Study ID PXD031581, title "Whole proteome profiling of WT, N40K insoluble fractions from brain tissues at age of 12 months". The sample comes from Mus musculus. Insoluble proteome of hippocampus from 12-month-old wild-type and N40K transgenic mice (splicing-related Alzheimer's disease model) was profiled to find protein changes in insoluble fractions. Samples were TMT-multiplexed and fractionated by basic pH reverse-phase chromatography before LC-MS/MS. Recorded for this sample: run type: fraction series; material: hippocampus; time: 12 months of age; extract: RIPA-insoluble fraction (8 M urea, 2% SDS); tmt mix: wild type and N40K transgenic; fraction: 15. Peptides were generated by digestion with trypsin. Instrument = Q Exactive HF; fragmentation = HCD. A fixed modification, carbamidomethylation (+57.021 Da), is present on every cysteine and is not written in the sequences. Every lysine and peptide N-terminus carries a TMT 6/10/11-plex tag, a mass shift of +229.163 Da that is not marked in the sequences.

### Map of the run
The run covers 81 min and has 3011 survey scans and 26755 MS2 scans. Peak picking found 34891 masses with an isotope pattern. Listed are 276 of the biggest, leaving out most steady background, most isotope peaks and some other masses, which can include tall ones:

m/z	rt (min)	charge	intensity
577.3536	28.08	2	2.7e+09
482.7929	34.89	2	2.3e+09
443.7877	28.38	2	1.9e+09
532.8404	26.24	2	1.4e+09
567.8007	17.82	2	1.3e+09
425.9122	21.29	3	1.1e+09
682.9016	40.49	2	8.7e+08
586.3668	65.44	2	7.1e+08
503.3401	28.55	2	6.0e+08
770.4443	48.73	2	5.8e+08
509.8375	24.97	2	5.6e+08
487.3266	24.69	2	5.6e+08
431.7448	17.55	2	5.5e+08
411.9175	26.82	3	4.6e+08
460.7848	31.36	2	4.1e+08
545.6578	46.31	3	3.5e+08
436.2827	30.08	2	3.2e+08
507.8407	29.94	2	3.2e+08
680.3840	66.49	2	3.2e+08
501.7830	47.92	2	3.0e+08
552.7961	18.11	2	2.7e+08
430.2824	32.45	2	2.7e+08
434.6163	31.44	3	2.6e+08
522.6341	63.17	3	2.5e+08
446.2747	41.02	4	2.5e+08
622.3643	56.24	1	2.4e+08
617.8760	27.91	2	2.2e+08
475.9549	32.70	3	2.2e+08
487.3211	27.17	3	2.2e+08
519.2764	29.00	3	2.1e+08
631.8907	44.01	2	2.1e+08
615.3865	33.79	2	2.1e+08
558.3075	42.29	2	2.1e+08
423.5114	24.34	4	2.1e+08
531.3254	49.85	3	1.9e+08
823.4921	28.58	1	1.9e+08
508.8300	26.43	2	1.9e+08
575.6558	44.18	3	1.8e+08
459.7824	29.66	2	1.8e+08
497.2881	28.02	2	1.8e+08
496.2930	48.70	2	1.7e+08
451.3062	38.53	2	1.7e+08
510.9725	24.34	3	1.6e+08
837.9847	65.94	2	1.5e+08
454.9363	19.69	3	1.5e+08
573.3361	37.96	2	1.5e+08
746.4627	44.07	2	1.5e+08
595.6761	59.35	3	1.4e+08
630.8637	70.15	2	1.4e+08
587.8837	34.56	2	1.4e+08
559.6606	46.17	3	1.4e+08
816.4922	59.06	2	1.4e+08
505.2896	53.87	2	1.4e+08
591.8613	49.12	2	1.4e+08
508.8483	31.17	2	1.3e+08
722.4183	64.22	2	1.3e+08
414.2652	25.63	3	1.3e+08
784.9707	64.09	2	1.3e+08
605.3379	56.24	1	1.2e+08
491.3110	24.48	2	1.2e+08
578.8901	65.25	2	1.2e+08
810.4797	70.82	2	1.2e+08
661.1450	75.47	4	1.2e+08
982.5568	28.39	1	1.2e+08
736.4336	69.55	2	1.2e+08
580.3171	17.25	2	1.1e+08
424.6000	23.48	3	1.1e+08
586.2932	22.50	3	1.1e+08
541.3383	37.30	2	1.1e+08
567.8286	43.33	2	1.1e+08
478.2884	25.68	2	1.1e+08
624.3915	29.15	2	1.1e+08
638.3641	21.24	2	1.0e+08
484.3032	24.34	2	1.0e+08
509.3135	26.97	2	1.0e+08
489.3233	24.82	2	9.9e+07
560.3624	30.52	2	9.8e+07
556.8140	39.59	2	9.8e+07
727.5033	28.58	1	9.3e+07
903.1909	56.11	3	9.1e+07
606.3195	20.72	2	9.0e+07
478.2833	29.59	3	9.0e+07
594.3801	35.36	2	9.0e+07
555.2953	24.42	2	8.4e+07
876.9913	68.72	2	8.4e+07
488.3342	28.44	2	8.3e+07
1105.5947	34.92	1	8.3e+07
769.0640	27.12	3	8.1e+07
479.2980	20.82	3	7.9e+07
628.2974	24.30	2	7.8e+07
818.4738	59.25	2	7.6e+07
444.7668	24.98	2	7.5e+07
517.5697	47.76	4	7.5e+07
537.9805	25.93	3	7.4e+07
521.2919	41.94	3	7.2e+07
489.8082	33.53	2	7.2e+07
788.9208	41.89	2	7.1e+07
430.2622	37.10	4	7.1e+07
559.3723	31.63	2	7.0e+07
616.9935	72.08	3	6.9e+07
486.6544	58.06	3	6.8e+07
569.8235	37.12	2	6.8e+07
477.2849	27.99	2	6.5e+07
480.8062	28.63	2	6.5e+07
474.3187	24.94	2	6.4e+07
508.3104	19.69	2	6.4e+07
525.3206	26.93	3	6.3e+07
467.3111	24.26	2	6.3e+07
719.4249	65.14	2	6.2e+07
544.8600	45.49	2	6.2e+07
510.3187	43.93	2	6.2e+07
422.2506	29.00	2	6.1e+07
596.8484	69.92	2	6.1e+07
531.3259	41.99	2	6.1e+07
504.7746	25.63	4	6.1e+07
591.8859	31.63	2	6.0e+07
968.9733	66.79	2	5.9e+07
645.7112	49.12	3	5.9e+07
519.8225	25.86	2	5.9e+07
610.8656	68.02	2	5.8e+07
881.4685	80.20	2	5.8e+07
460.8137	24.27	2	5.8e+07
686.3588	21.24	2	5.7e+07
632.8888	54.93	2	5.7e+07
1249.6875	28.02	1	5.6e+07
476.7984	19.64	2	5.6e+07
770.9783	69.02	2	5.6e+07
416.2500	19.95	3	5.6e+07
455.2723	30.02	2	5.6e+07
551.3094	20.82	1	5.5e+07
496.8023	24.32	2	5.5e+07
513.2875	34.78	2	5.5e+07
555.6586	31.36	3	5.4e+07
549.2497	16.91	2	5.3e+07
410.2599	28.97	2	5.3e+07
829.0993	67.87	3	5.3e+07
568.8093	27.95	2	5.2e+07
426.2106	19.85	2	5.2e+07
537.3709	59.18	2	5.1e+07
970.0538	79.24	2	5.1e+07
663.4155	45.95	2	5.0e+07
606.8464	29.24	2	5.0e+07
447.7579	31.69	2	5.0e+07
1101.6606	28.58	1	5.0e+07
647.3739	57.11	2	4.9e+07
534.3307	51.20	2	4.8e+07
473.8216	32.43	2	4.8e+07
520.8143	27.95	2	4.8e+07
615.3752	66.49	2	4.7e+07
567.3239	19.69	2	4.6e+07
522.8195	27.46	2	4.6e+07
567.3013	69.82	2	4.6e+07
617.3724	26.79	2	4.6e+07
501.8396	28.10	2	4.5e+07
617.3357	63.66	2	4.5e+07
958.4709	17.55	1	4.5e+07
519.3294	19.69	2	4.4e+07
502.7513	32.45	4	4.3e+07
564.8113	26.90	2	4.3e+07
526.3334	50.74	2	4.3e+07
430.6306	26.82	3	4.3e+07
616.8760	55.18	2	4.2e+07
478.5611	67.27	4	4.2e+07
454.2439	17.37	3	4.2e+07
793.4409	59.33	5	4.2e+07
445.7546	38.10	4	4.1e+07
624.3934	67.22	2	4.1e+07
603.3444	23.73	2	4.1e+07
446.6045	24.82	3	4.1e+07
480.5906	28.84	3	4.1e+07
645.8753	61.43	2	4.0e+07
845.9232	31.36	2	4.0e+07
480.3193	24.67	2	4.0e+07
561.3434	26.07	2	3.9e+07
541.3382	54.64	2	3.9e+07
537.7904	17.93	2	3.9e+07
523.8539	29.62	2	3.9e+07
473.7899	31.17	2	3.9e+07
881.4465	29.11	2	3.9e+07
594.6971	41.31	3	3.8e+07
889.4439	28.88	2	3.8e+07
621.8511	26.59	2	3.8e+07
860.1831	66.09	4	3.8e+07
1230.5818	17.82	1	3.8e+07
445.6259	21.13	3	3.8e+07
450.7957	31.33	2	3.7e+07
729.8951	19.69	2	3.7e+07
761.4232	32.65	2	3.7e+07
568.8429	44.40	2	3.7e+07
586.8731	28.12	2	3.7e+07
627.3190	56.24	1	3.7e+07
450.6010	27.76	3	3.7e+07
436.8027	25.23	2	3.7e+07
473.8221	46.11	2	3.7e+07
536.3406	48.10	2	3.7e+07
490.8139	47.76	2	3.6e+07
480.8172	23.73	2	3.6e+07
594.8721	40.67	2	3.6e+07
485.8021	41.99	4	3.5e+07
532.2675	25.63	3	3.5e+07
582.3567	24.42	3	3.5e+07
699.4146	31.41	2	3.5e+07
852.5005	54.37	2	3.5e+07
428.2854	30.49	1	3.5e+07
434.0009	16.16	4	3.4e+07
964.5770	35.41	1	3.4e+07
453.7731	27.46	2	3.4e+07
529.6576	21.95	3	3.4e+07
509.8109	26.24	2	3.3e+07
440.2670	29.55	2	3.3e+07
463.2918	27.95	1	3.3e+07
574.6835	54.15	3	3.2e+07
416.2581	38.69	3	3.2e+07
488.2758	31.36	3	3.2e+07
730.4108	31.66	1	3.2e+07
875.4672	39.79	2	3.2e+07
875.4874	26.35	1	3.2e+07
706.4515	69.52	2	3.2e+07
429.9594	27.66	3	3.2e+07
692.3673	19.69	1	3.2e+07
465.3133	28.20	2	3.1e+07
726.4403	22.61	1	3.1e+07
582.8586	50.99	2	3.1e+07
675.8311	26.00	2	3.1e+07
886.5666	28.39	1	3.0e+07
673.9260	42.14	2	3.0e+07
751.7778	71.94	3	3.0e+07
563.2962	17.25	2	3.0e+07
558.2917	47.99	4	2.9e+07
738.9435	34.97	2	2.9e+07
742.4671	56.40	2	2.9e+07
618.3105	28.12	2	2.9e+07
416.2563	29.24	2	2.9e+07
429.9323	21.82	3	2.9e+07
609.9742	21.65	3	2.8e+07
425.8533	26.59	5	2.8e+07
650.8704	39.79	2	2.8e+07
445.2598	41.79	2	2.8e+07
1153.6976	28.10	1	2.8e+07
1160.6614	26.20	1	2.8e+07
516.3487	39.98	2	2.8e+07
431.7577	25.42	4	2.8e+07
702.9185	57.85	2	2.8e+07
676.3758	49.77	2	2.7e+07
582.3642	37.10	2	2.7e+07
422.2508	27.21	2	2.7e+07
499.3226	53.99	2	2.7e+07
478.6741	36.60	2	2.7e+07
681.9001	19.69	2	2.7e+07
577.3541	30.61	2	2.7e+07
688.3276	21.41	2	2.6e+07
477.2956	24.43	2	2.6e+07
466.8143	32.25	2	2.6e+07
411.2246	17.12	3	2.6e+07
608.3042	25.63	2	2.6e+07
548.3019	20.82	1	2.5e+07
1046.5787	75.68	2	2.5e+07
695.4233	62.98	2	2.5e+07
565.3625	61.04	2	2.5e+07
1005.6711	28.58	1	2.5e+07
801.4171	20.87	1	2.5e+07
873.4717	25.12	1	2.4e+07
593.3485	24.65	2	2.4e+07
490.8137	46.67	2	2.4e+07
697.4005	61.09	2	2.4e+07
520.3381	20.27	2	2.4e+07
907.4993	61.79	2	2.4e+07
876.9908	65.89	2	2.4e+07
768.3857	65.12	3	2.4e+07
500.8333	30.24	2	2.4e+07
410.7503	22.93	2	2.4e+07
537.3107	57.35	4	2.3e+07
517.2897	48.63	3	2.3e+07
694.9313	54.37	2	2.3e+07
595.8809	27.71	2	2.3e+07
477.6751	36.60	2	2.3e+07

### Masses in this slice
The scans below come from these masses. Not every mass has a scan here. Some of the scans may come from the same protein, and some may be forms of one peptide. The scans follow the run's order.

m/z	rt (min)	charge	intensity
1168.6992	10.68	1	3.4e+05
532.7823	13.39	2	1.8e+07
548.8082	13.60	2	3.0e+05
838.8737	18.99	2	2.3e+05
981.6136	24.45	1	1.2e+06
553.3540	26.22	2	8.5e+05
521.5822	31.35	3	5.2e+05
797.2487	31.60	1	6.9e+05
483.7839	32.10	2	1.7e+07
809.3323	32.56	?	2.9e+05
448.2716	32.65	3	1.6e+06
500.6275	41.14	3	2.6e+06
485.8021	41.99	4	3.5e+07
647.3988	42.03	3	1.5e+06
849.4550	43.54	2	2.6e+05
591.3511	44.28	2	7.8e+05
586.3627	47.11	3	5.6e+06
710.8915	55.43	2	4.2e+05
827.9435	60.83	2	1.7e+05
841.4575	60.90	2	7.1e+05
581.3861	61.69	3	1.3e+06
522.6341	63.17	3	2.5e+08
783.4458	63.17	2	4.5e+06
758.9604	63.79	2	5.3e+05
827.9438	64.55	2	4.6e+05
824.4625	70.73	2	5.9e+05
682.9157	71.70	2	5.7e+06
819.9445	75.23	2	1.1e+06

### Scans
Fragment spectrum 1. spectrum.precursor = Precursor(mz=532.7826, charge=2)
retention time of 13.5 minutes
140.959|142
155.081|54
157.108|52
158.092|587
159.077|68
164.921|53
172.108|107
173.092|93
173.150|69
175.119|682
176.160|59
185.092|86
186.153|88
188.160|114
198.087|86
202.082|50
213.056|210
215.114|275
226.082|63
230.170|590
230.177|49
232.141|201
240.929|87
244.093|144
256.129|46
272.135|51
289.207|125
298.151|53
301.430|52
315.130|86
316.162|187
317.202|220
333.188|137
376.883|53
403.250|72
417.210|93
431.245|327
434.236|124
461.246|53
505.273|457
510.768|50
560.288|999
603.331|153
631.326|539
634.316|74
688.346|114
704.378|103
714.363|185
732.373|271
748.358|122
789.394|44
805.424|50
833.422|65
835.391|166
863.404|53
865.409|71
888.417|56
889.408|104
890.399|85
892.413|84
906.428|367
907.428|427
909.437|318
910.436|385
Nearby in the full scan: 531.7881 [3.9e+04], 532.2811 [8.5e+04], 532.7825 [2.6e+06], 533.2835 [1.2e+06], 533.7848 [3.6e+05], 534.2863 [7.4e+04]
Fragment annotation:
155.081 → int. AT-H2O
157.108 → y1-H2O
158.092 → y1-NH3
159.077 → int. TG
173.092 → int. AT
175.119 → y1
215.114 → y2-NH3
226.082 → int. NE-H2O
230.170 → cleaved tag
232.141 → y2
244.093 → int. NE
289.207 → a1
315.130 → int. NEA
316.162 → y3-NH3
317.202 → b1
333.188 → y3
403.250 → a2
417.210 → y4-NH3
431.245 → b2
434.236 → y4
505.273 → y5
560.288 → b3
603.331 → a4
631.326 → b4
634.316 → y6
704.378 → a5
714.363 → b5-H2O
732.373 → b5
748.358 → y7
805.424 → a6
833.422 → b6
Interpretation: SNEATTGR
Reliability: almost certain, 99%
From: Limbic system-associated membrane protein (Lsamp, Q8BLK3)

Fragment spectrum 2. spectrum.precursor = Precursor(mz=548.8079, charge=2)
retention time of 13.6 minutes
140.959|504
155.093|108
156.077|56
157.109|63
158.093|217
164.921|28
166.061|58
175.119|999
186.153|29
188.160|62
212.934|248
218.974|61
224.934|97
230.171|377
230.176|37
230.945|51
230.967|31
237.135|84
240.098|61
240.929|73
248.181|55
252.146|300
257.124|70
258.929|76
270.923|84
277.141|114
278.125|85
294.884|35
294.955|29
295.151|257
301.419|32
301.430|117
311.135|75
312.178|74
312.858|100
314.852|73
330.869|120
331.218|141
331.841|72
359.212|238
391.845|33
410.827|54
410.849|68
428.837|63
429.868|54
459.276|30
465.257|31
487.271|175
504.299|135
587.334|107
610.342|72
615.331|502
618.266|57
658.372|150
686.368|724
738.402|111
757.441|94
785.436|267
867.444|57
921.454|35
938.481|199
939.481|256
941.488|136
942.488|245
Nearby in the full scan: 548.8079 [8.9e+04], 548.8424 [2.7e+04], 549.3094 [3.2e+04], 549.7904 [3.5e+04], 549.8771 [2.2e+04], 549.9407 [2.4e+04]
Fragment annotation:
157.109 → y1-H2O
158.093 → y1-NH3
175.119 → y1
230.171 → cleaved tag
237.135 → int. VH
257.124 → int. QQ
295.151 → y2-NH3
312.178 → y2
331.218 → a1
359.212 → b1
459.276 → a2
465.257 → y4-NH3
487.271 → b2
587.334 → a3
610.342 → y5
615.331 → b3
658.372 → a4
686.368 → b4
738.402 → y6
757.441 → a5
785.436 → b5
Interpretation: EQQAVHR
Reliability: almost certain, 99%
From: MKIAA1400 protein (Pcdh10, Q80TE2)

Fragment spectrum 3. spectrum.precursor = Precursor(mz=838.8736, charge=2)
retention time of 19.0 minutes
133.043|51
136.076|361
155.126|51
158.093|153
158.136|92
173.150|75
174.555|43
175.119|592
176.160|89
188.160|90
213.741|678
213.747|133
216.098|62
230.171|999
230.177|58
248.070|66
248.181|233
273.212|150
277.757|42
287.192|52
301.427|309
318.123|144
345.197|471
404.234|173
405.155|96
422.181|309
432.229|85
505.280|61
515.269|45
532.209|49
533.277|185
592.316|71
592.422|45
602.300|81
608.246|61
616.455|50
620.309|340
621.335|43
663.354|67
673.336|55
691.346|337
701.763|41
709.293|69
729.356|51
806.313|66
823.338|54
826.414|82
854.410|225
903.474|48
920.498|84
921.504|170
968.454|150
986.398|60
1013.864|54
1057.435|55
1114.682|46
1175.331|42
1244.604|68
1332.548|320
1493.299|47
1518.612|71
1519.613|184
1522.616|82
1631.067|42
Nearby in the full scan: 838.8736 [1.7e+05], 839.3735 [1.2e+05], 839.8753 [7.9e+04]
Fragment annotation:
133.043 → immonium C(cam)
136.076 → immonium Y
158.093 → y1-NH3
175.119 → y1
216.098 → int. NT
230.171 → cleaved tag
248.070 → int. SC
318.123 → y2-NH3
345.197 → b1
404.234 → a2
405.155 → y3-NH3
422.181 → y3
432.229 → b2
505.280 → a3
515.269 → b3-H2O
533.277 → b3
592.316 → a4
602.300 → b4-H2O
608.246 → y5
620.309 → b4
663.354 → a5
673.336 → b5-H2O
691.346 → b5
709.293 → y6
806.313 → y7-NH3
823.338 → y7
826.414 → a6
854.410 → b6
968.454 → b7
986.398 → y8
1057.435 → y9
1332.548 → y12
Interpretation: DSTSAYNTGESCR
Reliability: almost certain, 99%
From: PDZ domain-containing protein 4 (Pdzd4, Q9QY39)

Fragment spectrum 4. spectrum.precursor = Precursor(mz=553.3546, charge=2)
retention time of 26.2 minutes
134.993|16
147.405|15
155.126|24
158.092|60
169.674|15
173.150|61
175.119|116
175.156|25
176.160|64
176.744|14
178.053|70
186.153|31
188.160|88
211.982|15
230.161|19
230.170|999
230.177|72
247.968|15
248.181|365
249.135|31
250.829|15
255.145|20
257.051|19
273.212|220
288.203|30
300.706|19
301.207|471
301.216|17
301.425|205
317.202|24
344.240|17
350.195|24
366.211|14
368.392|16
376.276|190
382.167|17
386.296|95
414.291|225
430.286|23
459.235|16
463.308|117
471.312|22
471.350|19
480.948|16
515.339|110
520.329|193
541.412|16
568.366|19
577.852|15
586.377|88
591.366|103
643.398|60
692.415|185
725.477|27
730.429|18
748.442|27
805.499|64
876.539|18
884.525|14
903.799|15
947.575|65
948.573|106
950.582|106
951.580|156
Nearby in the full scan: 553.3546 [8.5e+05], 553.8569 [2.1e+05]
Fragment annotation:
230.170 → cleaved tag
273.212 → a1
301.207 → b1
376.276 → y1
386.296 → a2
414.291 → b2
463.308 → y2
515.339 → b3
520.329 → y3
568.366 → b4-H2O
586.377 → b4
591.366 → y4
643.398 → b5
692.415 → y5
730.429 → b6
805.499 → y6
Interpretation: AITAGSK
Reliability: almost certain, 99%
From: Endonuclease G, mitochondrial (Endog, O08600)

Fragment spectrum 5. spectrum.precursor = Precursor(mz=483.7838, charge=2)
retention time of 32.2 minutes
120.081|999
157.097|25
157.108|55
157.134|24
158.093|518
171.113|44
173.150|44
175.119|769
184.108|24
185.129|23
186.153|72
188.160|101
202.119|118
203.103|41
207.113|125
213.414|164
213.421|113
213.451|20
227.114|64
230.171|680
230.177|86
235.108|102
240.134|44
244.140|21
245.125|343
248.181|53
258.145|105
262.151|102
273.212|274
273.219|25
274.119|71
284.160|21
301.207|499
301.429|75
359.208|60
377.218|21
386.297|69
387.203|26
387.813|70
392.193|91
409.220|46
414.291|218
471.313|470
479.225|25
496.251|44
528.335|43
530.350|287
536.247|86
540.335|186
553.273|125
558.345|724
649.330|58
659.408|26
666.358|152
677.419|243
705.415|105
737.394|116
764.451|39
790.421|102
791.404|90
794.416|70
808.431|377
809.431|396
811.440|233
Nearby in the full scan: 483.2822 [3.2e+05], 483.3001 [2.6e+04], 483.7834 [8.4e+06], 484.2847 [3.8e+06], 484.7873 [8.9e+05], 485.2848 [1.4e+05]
Fragment annotation:
120.081 → immonium F
157.108 → y1-H2O
158.093 → y1-NH3
171.113 → int. LG
175.119 → y1
207.113 → int. SF-CO
230.171 → cleaved tag
235.108 → int. SF
240.134 → int. LGS-H2O
244.140 → y2-H2O
245.125 → y2-NH3
258.145 → int. LGS
262.151 → y2
273.212 → a1
301.207 → b1
386.297 → a2
392.193 → y3-NH3
409.220 → y3
414.291 → b2
471.313 → b3
479.225 → y4-NH3
496.251 → y4
530.350 → a4
536.247 → y5-NH3
540.335 → b4-H2O
553.273 → y5
558.345 → b4
649.330 → y6-NH3
666.358 → y6
677.419 → a5
705.415 → b5
Interpretation: ALGSFSR
Reliability: almost certain, 99%
From: Microtubule-associated protein (Map4, A0A0G2JG35)

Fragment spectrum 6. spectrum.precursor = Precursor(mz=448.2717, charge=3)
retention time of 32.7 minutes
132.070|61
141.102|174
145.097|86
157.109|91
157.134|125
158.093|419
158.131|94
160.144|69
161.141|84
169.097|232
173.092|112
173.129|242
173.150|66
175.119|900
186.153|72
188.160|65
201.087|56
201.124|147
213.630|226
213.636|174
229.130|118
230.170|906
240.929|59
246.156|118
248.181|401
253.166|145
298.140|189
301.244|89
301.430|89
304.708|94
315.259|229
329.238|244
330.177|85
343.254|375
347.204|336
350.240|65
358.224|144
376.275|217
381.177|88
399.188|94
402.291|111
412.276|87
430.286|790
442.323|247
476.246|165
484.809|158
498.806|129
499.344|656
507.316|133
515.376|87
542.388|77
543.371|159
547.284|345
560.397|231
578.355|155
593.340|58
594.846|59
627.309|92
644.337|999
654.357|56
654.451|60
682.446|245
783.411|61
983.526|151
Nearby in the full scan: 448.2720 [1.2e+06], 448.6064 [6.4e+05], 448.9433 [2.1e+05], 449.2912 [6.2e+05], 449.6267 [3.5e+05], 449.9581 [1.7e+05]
Fragment annotation:
141.102 → int. PA-CO
145.097 → int. TA-CO
157.109 → y1-H2O
158.093 → y1-NH3
169.097 → int. PA
173.092 → int. TA
173.129 → int. SL-CO
175.119 → y1
201.087 → int. AE
201.124 → int. SL
229.130 → y2-NH3
230.170 → cleaved tag
246.156 → y2
298.140 → int. PAE
315.259 → a1
330.177 → y3-NH3
343.254 → b1
347.204 → y3
350.240 → b4++
399.188 → int. PAET
402.291 → a2
412.276 → b2-H2O
430.286 → b2
476.246 → y4
498.806 → b7++
515.376 → a3
543.371 → b3
547.284 → y5
627.309 → y6-NH3
644.337 → y6
682.446 → b4-NH3
783.411 → y7-NH3
983.526 → y9-NH3
Interpretation: LSLRPAETAR
Reliability: almost certain, 99%
From: Mitochondrial dynamics protein MID51 (Mief1, Q8BGV8)

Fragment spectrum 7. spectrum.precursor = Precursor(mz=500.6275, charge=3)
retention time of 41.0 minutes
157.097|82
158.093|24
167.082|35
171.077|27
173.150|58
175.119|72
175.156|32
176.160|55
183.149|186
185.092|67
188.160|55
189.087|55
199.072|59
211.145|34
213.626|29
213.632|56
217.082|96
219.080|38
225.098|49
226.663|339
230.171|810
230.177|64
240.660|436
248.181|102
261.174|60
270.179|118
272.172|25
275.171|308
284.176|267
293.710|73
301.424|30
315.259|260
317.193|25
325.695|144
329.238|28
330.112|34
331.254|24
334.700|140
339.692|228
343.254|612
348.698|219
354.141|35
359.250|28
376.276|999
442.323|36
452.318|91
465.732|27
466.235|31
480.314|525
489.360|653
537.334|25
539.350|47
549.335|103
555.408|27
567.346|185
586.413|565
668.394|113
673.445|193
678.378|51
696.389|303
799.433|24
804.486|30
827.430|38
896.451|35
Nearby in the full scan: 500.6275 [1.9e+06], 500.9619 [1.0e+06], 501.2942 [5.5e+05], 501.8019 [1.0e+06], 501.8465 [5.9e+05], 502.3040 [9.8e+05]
Fragment annotation:
157.097 → int. SP-CO
167.082 → int. SP-H2O
183.149 → int. PL-CO
185.092 → int. SP
189.087 → int. SE-CO
199.072 → int. SE-H2O
211.145 → int. PL
217.082 → int. SE
219.080 → int. MS
225.098 → int. HS
230.171 → cleaved tag
240.660 → b2++
275.171 → b3-H2O++
284.176 → b3++
293.710 → y3++
315.259 → a1
339.692 → b4-H2O++
343.254 → b1
348.698 → b4++
354.141 → int. HSE
359.250 → y1-NH3
376.276 → y1
452.318 → a2
480.314 → b2
489.360 → y2
539.350 → a3
549.335 → b3-H2O
567.346 → b3
586.413 → y3
668.394 → a4
673.445 → y4
678.378 → b4-H2O
696.389 → b4
799.433 → a5
804.486 → y5
827.430 → b5
896.451 → b6-H2O
Interpretation: IHSEMSPLK
Reliability: almost certain, 99%
From: Phosphatidylinositol 4-kinase alpha (Pi4ka, E9Q3L2)

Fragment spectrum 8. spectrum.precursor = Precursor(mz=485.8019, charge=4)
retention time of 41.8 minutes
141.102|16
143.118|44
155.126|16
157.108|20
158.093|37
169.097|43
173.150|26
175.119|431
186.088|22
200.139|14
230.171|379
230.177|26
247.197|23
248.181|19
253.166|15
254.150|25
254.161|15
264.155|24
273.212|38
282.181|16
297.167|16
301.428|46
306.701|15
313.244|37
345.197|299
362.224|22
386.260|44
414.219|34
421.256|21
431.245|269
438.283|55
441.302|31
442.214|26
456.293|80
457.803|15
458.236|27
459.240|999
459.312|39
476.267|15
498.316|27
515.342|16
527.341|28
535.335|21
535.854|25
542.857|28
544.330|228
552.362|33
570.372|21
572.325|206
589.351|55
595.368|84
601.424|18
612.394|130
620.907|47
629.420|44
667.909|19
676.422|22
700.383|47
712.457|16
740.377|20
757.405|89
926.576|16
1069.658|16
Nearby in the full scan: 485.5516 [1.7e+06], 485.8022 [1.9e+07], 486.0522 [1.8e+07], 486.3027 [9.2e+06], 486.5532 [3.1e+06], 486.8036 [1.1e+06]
Fragment annotation:
141.102 → int. PA-CO
157.108 → y1-H2O
158.093 → y1-NH3
169.097 → int. PA
175.119 → y1
186.088 → int. QG
230.171 → cleaved tag
282.181 → int. PAI
306.701 → y5++
345.197 → b1
431.245 → a2
438.283 → int. PAIR
441.302 → int. TK-H2O
442.214 → b2-NH3
459.240 → b2
459.312 → int. TK
498.316 → y4-NH3
515.342 → y4
527.341 → y7-NH3++
535.854 → y7++
544.330 → a3
572.325 → b3
595.368 → y5-NH3
612.394 → y5
620.907 → y9++
629.420 → int. GITK
676.422 → y10-NH3++
700.383 → b4
740.377 → b5-NH3
757.405 → b5
Interpretation: DNIQGITKPAIRR
Reliability: almost certain, 99%
From: Histone H4 (H4c1, P62806)

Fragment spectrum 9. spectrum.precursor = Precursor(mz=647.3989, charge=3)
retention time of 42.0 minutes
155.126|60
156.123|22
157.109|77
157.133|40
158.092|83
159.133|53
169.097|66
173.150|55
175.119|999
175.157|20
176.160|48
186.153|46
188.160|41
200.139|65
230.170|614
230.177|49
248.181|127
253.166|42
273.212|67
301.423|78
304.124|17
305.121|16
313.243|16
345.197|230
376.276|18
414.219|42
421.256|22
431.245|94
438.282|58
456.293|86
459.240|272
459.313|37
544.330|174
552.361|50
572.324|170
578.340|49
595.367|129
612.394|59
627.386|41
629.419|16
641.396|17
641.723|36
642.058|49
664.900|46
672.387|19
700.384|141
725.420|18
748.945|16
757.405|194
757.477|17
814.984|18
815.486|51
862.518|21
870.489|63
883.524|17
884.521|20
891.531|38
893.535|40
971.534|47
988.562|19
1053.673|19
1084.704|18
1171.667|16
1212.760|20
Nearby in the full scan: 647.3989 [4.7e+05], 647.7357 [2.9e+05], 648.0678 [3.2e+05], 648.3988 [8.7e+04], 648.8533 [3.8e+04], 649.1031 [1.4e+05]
The same neutral mass as scan 8, at another charge and at about the same time. Shared peaks include that scan's b1, b2, b3, b4, b5, y1 and y5.
Fragment annotation:
157.109 → y1-H2O
158.092 → y1-NH3
169.097 → int. PA
175.119 → y1
230.170 → cleaved tag
345.197 → b1
431.245 → a2
438.282 → int. PAIR
459.240 → b2
459.313 → int. TK
544.330 → a3
572.324 → b3
595.367 → y5-NH3
612.394 → y5
629.419 → int. GITK
641.396 → precursor-H2O+++
641.723 → precursor-NH3+++
642.058 → precursor-NH3+++ iso1
664.900 → b8++
672.387 → a4
700.384 → b4
748.945 → b10++
757.405 → b5
870.489 → b6
971.534 → b7
1053.673 → y7-NH3
Interpretation: DNIQGITKPAIRR
Reliability: almost certain, 99%
From: Histone H4 (H4c1, P62806)

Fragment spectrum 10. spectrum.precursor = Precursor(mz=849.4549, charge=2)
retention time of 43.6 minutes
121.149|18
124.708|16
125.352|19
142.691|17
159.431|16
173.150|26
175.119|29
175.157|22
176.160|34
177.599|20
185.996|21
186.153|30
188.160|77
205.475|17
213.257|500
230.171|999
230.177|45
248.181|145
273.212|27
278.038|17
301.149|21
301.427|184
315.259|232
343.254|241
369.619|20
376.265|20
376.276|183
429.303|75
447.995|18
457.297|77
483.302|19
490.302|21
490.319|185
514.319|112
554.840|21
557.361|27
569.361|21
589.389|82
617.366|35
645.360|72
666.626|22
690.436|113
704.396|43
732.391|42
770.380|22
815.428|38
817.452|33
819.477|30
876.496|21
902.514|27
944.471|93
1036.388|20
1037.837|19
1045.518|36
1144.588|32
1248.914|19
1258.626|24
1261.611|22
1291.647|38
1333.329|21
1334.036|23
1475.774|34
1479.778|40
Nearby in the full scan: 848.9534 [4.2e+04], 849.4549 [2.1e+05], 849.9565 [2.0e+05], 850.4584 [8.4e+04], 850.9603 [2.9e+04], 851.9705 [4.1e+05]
Fragment annotation:
230.171 → cleaved tag
315.259 → a1
343.254 → b1
376.276 → y1
429.303 → a2
457.297 → b2
490.319 → y2
514.319 → b3
589.389 → y3
617.366 → a4
645.360 → b4
690.436 → y4
704.396 → a5
732.391 → b5
815.428 → b6-CH4SO
817.452 → precursor-CH4SO++
819.477 → y5
902.514 → y6-CH4SO
944.471 → b7-CH4SO
1045.518 → b8-CH4SO
1144.588 → b9-CH4SO
1258.626 → b10-CH4SO
1291.647 → y10-CH4SO
Interpretation: INGMSM(+15.99)ETVNK
Reliability: almost certain, 99%
From: Neural cell adhesion molecule L1 (L1cam, P11627)

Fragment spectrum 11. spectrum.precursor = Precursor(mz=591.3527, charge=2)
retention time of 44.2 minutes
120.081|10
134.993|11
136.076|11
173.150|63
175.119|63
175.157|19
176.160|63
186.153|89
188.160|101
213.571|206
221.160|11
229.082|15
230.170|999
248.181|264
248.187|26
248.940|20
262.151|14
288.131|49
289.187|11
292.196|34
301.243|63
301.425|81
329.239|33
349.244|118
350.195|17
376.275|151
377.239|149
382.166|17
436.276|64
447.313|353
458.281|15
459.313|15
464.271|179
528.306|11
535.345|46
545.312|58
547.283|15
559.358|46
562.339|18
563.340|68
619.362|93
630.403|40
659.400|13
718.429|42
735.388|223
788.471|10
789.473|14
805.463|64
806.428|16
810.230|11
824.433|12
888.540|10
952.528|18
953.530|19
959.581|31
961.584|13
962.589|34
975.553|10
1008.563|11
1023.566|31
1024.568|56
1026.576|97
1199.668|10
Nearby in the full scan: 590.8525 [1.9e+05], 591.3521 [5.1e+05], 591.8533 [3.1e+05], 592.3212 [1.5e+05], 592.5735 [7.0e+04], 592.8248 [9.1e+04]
Fragment annotation:
120.081 → immonium F
230.170 → cleaved tag
349.244 → a1
376.275 → y1
377.239 → b1
436.276 → a2
447.313 → y2
464.271 → b2
535.345 → a3
545.312 → y3-NH3
562.339 → y3
563.340 → b3
619.362 → y4
718.429 → y5
735.388 → b5
805.463 → y6
806.428 → b6
Interpretation: FSVGDAK
Reliability: almost certain, 99%
From: Tenascin (Tnc, Q80YX1)

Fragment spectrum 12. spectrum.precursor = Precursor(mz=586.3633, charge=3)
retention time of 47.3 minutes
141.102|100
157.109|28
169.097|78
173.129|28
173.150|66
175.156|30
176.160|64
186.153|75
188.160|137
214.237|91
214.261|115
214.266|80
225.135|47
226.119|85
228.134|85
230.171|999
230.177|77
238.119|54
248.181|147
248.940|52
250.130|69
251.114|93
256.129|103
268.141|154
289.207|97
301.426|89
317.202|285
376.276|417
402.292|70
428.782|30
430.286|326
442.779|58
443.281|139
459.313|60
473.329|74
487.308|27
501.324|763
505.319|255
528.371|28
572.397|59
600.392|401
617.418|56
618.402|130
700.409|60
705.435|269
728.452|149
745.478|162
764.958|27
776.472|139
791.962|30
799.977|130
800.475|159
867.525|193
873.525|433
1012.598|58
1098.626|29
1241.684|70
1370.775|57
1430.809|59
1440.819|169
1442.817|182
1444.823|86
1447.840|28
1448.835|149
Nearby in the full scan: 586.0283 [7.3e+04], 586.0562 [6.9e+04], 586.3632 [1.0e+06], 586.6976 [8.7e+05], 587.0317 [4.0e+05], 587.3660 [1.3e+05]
Fragment annotation:
141.102 → int. PA-CO
169.097 → int. PA
228.134 → int. VQ
230.171 → cleaved tag
238.119 → int. PAS-H2O
256.129 → int. PAS
289.207 → a1
317.202 → b1
376.276 → y1
402.292 → a2
430.286 → b2
442.779 → b6++
473.329 → a3
487.308 → y2-H2O
501.324 → b3
505.319 → y2
572.397 → a4
600.392 → b4
618.402 → y3
705.435 → y4
728.452 → b5
776.472 → y5
867.525 → b6-NH3
873.525 → y6
1012.598 → y7-NH3
Interpretation: SLAVQRPASLEK
Reliability: almost certain, 99%
From: Phosphatidylinositol 4-kinase alpha (Pi4ka, E9Q3L2)

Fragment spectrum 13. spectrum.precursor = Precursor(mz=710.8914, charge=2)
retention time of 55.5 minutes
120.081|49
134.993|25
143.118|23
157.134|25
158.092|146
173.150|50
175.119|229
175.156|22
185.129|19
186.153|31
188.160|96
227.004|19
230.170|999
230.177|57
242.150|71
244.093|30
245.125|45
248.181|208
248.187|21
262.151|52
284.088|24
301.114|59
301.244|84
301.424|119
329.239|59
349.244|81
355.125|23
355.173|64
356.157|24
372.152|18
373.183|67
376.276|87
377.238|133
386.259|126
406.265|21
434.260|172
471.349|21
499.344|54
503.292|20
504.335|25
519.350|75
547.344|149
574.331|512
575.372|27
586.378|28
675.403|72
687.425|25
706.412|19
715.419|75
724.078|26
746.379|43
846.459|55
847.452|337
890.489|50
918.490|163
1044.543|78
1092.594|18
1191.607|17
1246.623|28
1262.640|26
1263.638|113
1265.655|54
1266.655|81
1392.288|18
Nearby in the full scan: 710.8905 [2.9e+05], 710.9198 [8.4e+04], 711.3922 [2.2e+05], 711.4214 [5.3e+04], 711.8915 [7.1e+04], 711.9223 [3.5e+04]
Fragment annotation:
120.081 → immonium F
157.134 → int. AL-CO
158.092 → y1-NH3
175.119 → y1
185.129 → int. AL
230.170 → cleaved tag
242.150 → int. LQ
244.093 → int. GDA
245.125 → y2-NH3
262.151 → y2
301.114 → int. QGD
349.244 → a1
372.152 → int. QGDA
373.183 → y3-NH3
377.238 → b1
406.265 → a2
434.260 → b2
503.292 → y4
519.350 → a3
547.344 → b3
574.331 → y5
675.403 → b4
746.379 → y7
847.452 → b6
890.489 → a7
918.490 → b7
1044.543 → y10
Interpretation: FGLQGDALQSR
Reliability: almost certain, 99%
From: PDZ domain-containing protein 4 (Pdzd4, Q9QY39)

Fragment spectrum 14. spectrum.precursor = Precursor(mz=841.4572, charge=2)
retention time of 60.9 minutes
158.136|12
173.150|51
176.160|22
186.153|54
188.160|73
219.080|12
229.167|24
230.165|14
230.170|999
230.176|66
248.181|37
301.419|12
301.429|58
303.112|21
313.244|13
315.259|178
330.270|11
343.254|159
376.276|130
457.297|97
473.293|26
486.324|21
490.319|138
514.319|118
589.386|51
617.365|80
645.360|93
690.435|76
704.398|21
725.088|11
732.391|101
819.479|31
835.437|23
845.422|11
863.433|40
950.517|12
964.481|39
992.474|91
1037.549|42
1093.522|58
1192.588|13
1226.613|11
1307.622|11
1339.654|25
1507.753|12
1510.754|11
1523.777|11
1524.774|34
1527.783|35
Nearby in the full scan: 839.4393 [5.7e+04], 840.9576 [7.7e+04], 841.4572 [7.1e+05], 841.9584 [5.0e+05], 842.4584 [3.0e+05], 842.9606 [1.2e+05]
Compared with scan 10, the neutral mass is about 16.00 Da lighter. The peaks in common include that scan's b3, b4, b5, y1, y2, y3, y4 and y5.
Fragment annotation:
219.080 → int. MS
230.170 → cleaved tag
303.112 → int. NGM
315.259 → a1
343.254 → b1
376.276 → y1
457.297 → b2
473.293 → y2-NH3
486.324 → a3
490.319 → y2
514.319 → b3
589.386 → y3
617.365 → a4
645.360 → b4
690.435 → y4
704.398 → a5
732.391 → b5
819.479 → y5
835.437 → a6
845.422 → b6-H2O
863.433 → b6
950.517 → y6
964.481 → a7
992.474 → b7
1037.549 → y7
1093.522 → b8
1192.588 → b9
1339.654 → y10
Interpretation: INGMSMETVNK
Reliability: almost certain, 99%
From: Neural cell adhesion molecule L1 (L1cam, P11627)

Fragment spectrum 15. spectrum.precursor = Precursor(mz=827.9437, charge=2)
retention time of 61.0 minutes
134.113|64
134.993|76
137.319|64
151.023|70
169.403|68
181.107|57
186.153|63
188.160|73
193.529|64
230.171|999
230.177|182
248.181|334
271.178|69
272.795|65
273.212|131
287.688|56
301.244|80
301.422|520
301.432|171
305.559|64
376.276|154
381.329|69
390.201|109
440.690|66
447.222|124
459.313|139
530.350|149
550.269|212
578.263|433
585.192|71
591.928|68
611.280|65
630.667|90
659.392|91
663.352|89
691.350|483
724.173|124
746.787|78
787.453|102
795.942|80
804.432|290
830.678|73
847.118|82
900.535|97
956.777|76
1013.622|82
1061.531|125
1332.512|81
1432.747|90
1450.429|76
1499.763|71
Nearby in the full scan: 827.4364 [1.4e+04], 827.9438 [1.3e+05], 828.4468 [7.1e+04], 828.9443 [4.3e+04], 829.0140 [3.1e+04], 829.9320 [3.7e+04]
Fragment annotation:
230.171 → cleaved tag
376.276 → y1
390.201 → b1
447.222 → b2
459.313 → y2-CH4SO
530.350 → y3-CH4SO
550.269 → a3
578.263 → b3
659.392 → y4-CH4SO
663.352 → a4
691.350 → b4
787.453 → y5-CH4SO
795.942 → precursor-CH4SO++
804.432 → b5
900.535 → y6-CH4SO
1013.622 → y7-CH4SO
1061.531 → b7
Interpretation: CGMILQEAM(+15.99)K
Reliability: almost certain, 99%
From: Phosphatidylinositol 4-kinase alpha (Pi4ka, E9Q3L2)

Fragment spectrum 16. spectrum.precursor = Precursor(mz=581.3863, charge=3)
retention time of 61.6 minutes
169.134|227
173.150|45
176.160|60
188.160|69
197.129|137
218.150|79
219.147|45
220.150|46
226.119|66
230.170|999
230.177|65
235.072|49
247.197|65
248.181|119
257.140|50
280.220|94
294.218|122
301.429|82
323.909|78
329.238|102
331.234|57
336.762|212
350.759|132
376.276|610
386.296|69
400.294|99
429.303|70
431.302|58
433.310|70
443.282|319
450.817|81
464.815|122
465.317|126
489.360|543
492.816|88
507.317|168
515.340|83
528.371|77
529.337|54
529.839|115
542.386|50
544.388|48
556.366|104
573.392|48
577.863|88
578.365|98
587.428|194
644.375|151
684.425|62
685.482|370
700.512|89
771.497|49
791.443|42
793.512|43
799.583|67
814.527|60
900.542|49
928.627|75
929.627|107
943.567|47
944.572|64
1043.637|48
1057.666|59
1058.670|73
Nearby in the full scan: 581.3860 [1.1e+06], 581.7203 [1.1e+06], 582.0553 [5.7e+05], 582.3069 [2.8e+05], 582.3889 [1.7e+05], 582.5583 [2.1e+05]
Fragment annotation:
230.170 → cleaved tag
294.218 → b1++
350.759 → b2++
376.276 → y1
400.294 → b3++
464.815 → b4++
465.317 → b4++ iso1
489.360 → y2
529.337 → b5++
577.863 → b6++
578.365 → y8++
587.428 → b1
685.482 → y4
700.512 → b2
799.583 → b3
814.527 → y5
928.627 → b4
943.567 → y6
1057.666 → b5
1058.670 → b5 iso1
Interpretation: KIVEEPVLK
Reliability: almost certain, 99%
From: Phosphatidylinositol 4-kinase alpha (Pi4ka, E9Q3L2)

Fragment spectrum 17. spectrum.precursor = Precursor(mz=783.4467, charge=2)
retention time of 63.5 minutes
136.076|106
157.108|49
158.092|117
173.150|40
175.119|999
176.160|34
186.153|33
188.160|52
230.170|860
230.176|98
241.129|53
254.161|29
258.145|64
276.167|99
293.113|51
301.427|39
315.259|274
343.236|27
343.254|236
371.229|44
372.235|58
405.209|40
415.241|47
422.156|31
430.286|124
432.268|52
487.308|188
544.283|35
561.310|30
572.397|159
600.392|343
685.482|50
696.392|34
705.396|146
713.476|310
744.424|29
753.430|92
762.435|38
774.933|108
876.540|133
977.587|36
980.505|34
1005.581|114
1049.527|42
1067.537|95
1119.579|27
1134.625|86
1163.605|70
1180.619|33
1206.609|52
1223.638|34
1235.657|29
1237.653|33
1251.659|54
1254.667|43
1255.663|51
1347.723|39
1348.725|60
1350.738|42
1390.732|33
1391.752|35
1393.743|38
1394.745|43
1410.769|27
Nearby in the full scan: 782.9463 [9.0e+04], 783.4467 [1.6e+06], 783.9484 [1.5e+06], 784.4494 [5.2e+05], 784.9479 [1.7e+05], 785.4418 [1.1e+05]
Fragment annotation:
136.076 → immonium Y
230.170 → cleaved tag
258.145 → int. SGL
315.259 → a1
343.254 → b1
371.229 → int. SGLI
422.156 → int. YEE
430.286 → b2
487.308 → b3
572.397 → a4
600.392 → b4
685.482 → a5
696.392 → b10++
713.476 → b5
774.933 → precursor-NH3++
876.540 → b6
977.587 → a7
1005.581 → b7
1119.579 → y10-NH3
1134.625 → b8
1206.609 → y11-NH3
1223.638 → y11
Interpretation: ISGLIYEETRGV
Reliability: almost certain, 99%
From: Histone H4 (H4c1, P62806)

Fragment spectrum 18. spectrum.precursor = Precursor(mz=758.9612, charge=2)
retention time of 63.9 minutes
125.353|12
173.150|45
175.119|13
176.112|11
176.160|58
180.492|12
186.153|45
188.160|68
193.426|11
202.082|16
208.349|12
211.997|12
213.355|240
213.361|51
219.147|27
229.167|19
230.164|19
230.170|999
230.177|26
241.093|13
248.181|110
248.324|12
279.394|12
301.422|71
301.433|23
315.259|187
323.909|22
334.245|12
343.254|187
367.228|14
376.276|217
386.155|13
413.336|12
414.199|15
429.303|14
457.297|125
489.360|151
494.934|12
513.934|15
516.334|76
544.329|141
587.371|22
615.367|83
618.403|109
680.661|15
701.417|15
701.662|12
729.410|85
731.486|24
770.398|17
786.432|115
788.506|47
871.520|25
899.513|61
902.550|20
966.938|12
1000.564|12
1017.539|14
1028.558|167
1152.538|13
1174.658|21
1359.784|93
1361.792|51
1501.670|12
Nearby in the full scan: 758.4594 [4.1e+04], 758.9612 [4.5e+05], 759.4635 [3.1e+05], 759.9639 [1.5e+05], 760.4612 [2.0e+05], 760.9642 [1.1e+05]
Fragment annotation:
202.082 → int. NS
230.170 → cleaved tag
315.259 → a1
343.254 → b1
376.276 → y1
414.199 → int. NGLE
429.303 → a2
457.297 → b2
489.360 → y2
516.334 → a3
544.329 → b3
587.371 → a4
615.367 → b4
618.403 → y3
701.417 → a5
729.410 → b5
731.486 → y4
786.432 → b6
788.506 → y5
871.520 → a7
899.513 → b7
902.550 → y6
1000.564 → a8
1028.558 → b8
1174.658 → y9
Interpretation: INSANGLEIK
Reliability: almost certain, 99%
From: Limbic system-associated membrane protein (Lsamp, Q8BLK3)

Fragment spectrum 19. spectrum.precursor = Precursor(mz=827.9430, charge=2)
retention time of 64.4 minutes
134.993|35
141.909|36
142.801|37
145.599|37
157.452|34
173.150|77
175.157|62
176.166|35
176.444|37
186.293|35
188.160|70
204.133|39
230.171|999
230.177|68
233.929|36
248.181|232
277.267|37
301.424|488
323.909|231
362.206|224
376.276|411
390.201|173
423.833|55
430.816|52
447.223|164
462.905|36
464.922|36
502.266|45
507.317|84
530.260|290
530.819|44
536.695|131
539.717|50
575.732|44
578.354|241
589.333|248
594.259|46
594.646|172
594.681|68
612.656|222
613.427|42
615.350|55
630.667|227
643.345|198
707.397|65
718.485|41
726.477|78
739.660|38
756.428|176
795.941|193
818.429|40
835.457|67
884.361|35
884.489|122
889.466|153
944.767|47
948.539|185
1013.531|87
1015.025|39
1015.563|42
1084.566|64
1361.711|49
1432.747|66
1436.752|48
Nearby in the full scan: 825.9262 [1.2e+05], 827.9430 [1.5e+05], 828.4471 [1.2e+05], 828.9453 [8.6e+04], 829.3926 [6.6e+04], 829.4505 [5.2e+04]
The same precursor as scan 15, but 3 min later. A modification may sit on another residue here, which would move the fragments between the two sites. The peaks in common include scan 15's b1, b2 and y1.
Fragment annotation:
230.171 → cleaved tag
362.206 → a1
376.276 → y1
390.201 → b1
447.223 → b2
507.317 → y2
530.260 → b3-CH4SO
578.354 → y3
594.259 → b3
643.345 → b4-CH4SO
707.397 → y4
756.428 → b5-CH4SO
795.941 → precursor-CH4SO++
818.429 → y5-NH3
835.457 → y5
884.489 → b6-CH4SO
948.539 → y6
1013.531 → b7-CH4SO
1084.566 → b8-CH4SO
Interpretation: CGM(+15.99)ILQEAMK
Reliability: almost certain, 99%
From: Phosphatidylinositol 4-kinase alpha (Pi4ka, E9Q3L2)

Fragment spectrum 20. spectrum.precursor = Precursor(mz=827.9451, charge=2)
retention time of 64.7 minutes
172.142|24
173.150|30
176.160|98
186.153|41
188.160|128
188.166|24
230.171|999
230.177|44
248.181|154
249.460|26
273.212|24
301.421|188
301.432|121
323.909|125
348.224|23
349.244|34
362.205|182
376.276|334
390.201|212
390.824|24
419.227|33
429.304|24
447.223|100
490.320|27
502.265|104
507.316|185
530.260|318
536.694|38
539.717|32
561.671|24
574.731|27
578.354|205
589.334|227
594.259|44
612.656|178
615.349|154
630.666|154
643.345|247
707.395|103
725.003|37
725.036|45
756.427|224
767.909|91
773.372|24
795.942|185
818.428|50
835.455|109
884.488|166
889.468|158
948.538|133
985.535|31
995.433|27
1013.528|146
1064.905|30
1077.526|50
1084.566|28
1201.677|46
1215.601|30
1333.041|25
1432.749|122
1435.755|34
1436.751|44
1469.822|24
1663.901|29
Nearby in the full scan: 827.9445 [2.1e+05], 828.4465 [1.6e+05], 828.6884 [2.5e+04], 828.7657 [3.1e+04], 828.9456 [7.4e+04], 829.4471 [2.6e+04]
Same precursor as scan 15, but 4 min later. A modification may sit on another residue here, which would move the fragments between the two sites. Recurring here: that scan's b1, b2 and y1.
Fragment annotation:
230.171 → cleaved tag
362.205 → a1
376.276 → y1
390.201 → b1
419.227 → a2
447.223 → b2
507.316 → y2
530.260 → b3-CH4SO
578.354 → y3
594.259 → b3
643.345 → b4-CH4SO
707.395 → y4
756.427 → b5-CH4SO
795.942 → precursor-CH4SO++
818.428 → y5-NH3
835.455 → y5
884.488 → b6-CH4SO
948.538 → y6
1013.528 → b7-CH4SO
1077.526 → b7
1084.566 → b8-CH4SO
1201.677 → y9-CH4SO
1215.601 → b9-CH4SO
Interpretation: CGM(+15.99)ILQEAMK
Reliability: almost certain, 99%
From: Phosphatidylinositol 4-kinase alpha (Pi4ka, E9Q3L2)

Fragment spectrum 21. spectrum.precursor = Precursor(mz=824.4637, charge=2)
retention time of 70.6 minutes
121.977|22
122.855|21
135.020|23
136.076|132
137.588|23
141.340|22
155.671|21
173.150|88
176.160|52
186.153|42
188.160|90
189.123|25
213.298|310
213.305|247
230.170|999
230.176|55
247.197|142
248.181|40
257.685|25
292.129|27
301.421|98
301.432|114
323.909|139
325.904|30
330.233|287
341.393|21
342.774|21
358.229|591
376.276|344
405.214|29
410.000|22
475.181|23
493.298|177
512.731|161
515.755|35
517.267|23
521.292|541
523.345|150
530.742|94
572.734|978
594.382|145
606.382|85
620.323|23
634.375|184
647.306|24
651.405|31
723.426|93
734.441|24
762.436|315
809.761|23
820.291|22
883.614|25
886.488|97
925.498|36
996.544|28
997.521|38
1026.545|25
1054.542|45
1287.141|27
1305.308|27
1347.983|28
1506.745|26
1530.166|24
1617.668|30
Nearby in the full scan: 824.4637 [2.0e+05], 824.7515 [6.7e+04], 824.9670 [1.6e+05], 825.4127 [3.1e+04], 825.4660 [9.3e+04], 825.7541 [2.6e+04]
Fragment annotation:
136.076 → immonium Y
230.170 → cleaved tag
292.129 → int. QY
330.233 → a1
358.229 → b1
376.276 → y1
405.214 → int. YIQ
493.298 → a2
521.292 → b2
523.345 → y2
594.382 → y3
606.382 → a3
634.375 → b3
723.426 → y4
734.441 → a4
762.436 → b4
886.488 → y5
925.498 → b5
996.544 → y6-H2O
997.521 → y6-NH3
1026.545 → a6
1054.542 → b6
Interpretation: QYIQYEAFK
Reliability: almost certain, 99%
From: Solute carrier family 53 member 1 (Xpr1, Q9Z0U0)

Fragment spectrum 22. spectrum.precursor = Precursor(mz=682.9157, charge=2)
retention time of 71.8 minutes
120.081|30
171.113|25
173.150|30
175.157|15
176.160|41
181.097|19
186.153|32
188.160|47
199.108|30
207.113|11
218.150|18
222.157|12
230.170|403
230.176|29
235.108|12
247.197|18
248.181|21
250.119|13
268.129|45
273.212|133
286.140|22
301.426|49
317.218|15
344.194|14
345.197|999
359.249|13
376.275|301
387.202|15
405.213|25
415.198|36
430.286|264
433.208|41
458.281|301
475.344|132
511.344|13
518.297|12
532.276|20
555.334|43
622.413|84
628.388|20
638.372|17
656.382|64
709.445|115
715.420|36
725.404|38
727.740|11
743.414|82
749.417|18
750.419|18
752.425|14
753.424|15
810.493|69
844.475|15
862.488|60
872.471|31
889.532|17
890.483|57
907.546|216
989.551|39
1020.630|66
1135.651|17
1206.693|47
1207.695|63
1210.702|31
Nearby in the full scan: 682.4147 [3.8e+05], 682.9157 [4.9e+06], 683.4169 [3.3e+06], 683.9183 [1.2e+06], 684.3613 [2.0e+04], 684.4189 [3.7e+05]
Fragment annotation:
120.081 → immonium F
171.113 → int. PT-CO
181.097 → int. PT-H2O
199.108 → int. PT
207.113 → int. SF-CO
230.170 → cleaved tag
235.108 → int. SF
268.129 → int. PTS-H2O
286.140 → int. PTS
345.197 → b1
359.249 → y1-NH3
376.275 → y1
430.286 → a2
433.208 → int. PTSF
458.281 → b2
475.344 → y2
532.276 → int. PTSFV
555.334 → b3
622.413 → y3
628.388 → a4
638.372 → b4-H2O
656.382 → b4
709.445 → y4
715.420 → a5
725.404 → b5-H2O
743.414 → b5
810.493 → y5
862.488 → a6
872.471 → b6-H2O
889.532 → y6-H2O
890.483 → b6
907.546 → y6
989.551 → b7
1020.630 → y7
Interpretation: DLPTSFVK
Reliability: almost certain, 99%
From: Phosphatidylinositol 4-kinase alpha (Pi4ka, E9Q3L2)

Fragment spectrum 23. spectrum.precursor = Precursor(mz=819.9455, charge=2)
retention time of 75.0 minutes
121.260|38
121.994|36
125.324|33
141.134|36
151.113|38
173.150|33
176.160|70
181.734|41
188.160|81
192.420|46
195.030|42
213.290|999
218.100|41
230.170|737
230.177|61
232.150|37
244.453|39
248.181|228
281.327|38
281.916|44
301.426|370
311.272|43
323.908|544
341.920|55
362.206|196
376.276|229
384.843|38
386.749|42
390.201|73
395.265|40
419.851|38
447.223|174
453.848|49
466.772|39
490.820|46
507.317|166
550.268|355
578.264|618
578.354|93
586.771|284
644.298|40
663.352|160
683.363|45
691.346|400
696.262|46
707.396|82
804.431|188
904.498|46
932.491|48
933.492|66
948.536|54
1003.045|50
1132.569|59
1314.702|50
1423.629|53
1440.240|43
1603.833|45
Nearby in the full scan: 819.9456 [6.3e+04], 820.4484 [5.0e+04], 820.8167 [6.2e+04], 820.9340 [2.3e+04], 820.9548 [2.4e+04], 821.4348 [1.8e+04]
Compared with scan 19, the neutral mass is about 15.99 Da lighter. Recurring here: scan 19's b1, b2, y1, y2, y3, y4 and y6. Shifted by that mass: that scan's b3 to 578.264.
Fragment annotation:
230.170 → cleaved tag
362.206 → a1
376.276 → y1
390.201 → b1
447.223 → b2
507.317 → y2
550.268 → a3
578.264 → b3
578.354 → y3
663.352 → a4
691.346 → b4
707.396 → y4
804.431 → b5
904.498 → a6
932.491 → b6
948.536 → y6
1132.569 → b8
Interpretation: CGMILQEAMK
Reliability: almost certain, 99%
From: Phosphatidylinositol 4-kinase alpha (Pi4ka, E9Q3L2)

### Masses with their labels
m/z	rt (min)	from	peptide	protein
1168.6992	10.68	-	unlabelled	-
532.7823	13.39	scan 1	SNEATTGR	Lsamp
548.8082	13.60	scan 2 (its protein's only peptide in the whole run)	EQQAVHR	Pcdh10 (rests on one peptide)
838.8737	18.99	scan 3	DSTSAYNTGESCR	Pdzd4
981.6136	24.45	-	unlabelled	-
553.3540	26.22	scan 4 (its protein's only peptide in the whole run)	AITAGSK	Endog (rests on one peptide)
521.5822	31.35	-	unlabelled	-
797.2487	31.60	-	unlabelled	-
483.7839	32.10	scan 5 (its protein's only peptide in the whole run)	ALGSFSR	Map4 (rests on one peptide)
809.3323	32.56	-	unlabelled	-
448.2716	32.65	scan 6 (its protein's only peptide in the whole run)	LSLRPAETAR	Mief1 (rests on one peptide)
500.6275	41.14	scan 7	IHSEMSPLK	Pi4ka
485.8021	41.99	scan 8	DNIQGITKPAIRR	H4c1
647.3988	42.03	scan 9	DNIQGITKPAIRR	H4c1
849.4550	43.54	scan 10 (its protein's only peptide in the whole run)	INGMSM(+15.99)ETVNK	L1cam (rests on one peptide)
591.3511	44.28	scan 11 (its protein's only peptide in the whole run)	FSVGDAK	Tnc (rests on one peptide)
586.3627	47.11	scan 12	SLAVQRPASLEK	Pi4ka
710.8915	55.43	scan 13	FGLQGDALQSR	Pdzd4
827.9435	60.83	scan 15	CGMILQEAM(+15.99)K	Pi4ka
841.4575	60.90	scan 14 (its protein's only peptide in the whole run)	INGMSMETVNK	L1cam (rests on one peptide)
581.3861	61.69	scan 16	KIVEEPVLK	Pi4ka
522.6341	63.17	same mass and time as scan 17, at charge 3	ISGLIYEETRGV	H4c1
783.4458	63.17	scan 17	ISGLIYEETRGV	H4c1
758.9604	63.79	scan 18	INSANGLEIK	Lsamp
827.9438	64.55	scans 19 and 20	CGM(+15.99)ILQEAMK	Pi4ka
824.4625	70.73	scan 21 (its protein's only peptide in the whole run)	QYIQYEAFK	Xpr1 (rests on one peptide)
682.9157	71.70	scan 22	DLPTSFVK	Pi4ka
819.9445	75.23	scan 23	CGMILQEAMK	Pi4ka

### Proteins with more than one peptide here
- Scans 1 and 18: 2 peptides of Limbic system-associated membrane protein (Lsamp, Q8BLK3). These scans cover residues 226-233 and 258-267 of its 341 residues.
- Scans 3 and 13: 2 peptides of PDZ domain-containing protein 4 (Pdzd4, Q9QY39). These scans cover residues 320-330 and 471-483 of its 772 residues.
- Scans 7, 12, 15, 16, 19, 20, 22 and 23: 5 peptides of Phosphatidylinositol 4-kinase alpha (Pi4ka, E9Q3L2). These scans cover residues 44-55, 341-349, 393-400, 427-435 and 1064-1073 of its 2105 residues.
- Scans 8, 9 and 17: 2 peptides of Histone H4 (H4c1, P62806). These scans cover residues 25-37 and 47-58 of its 103 residues.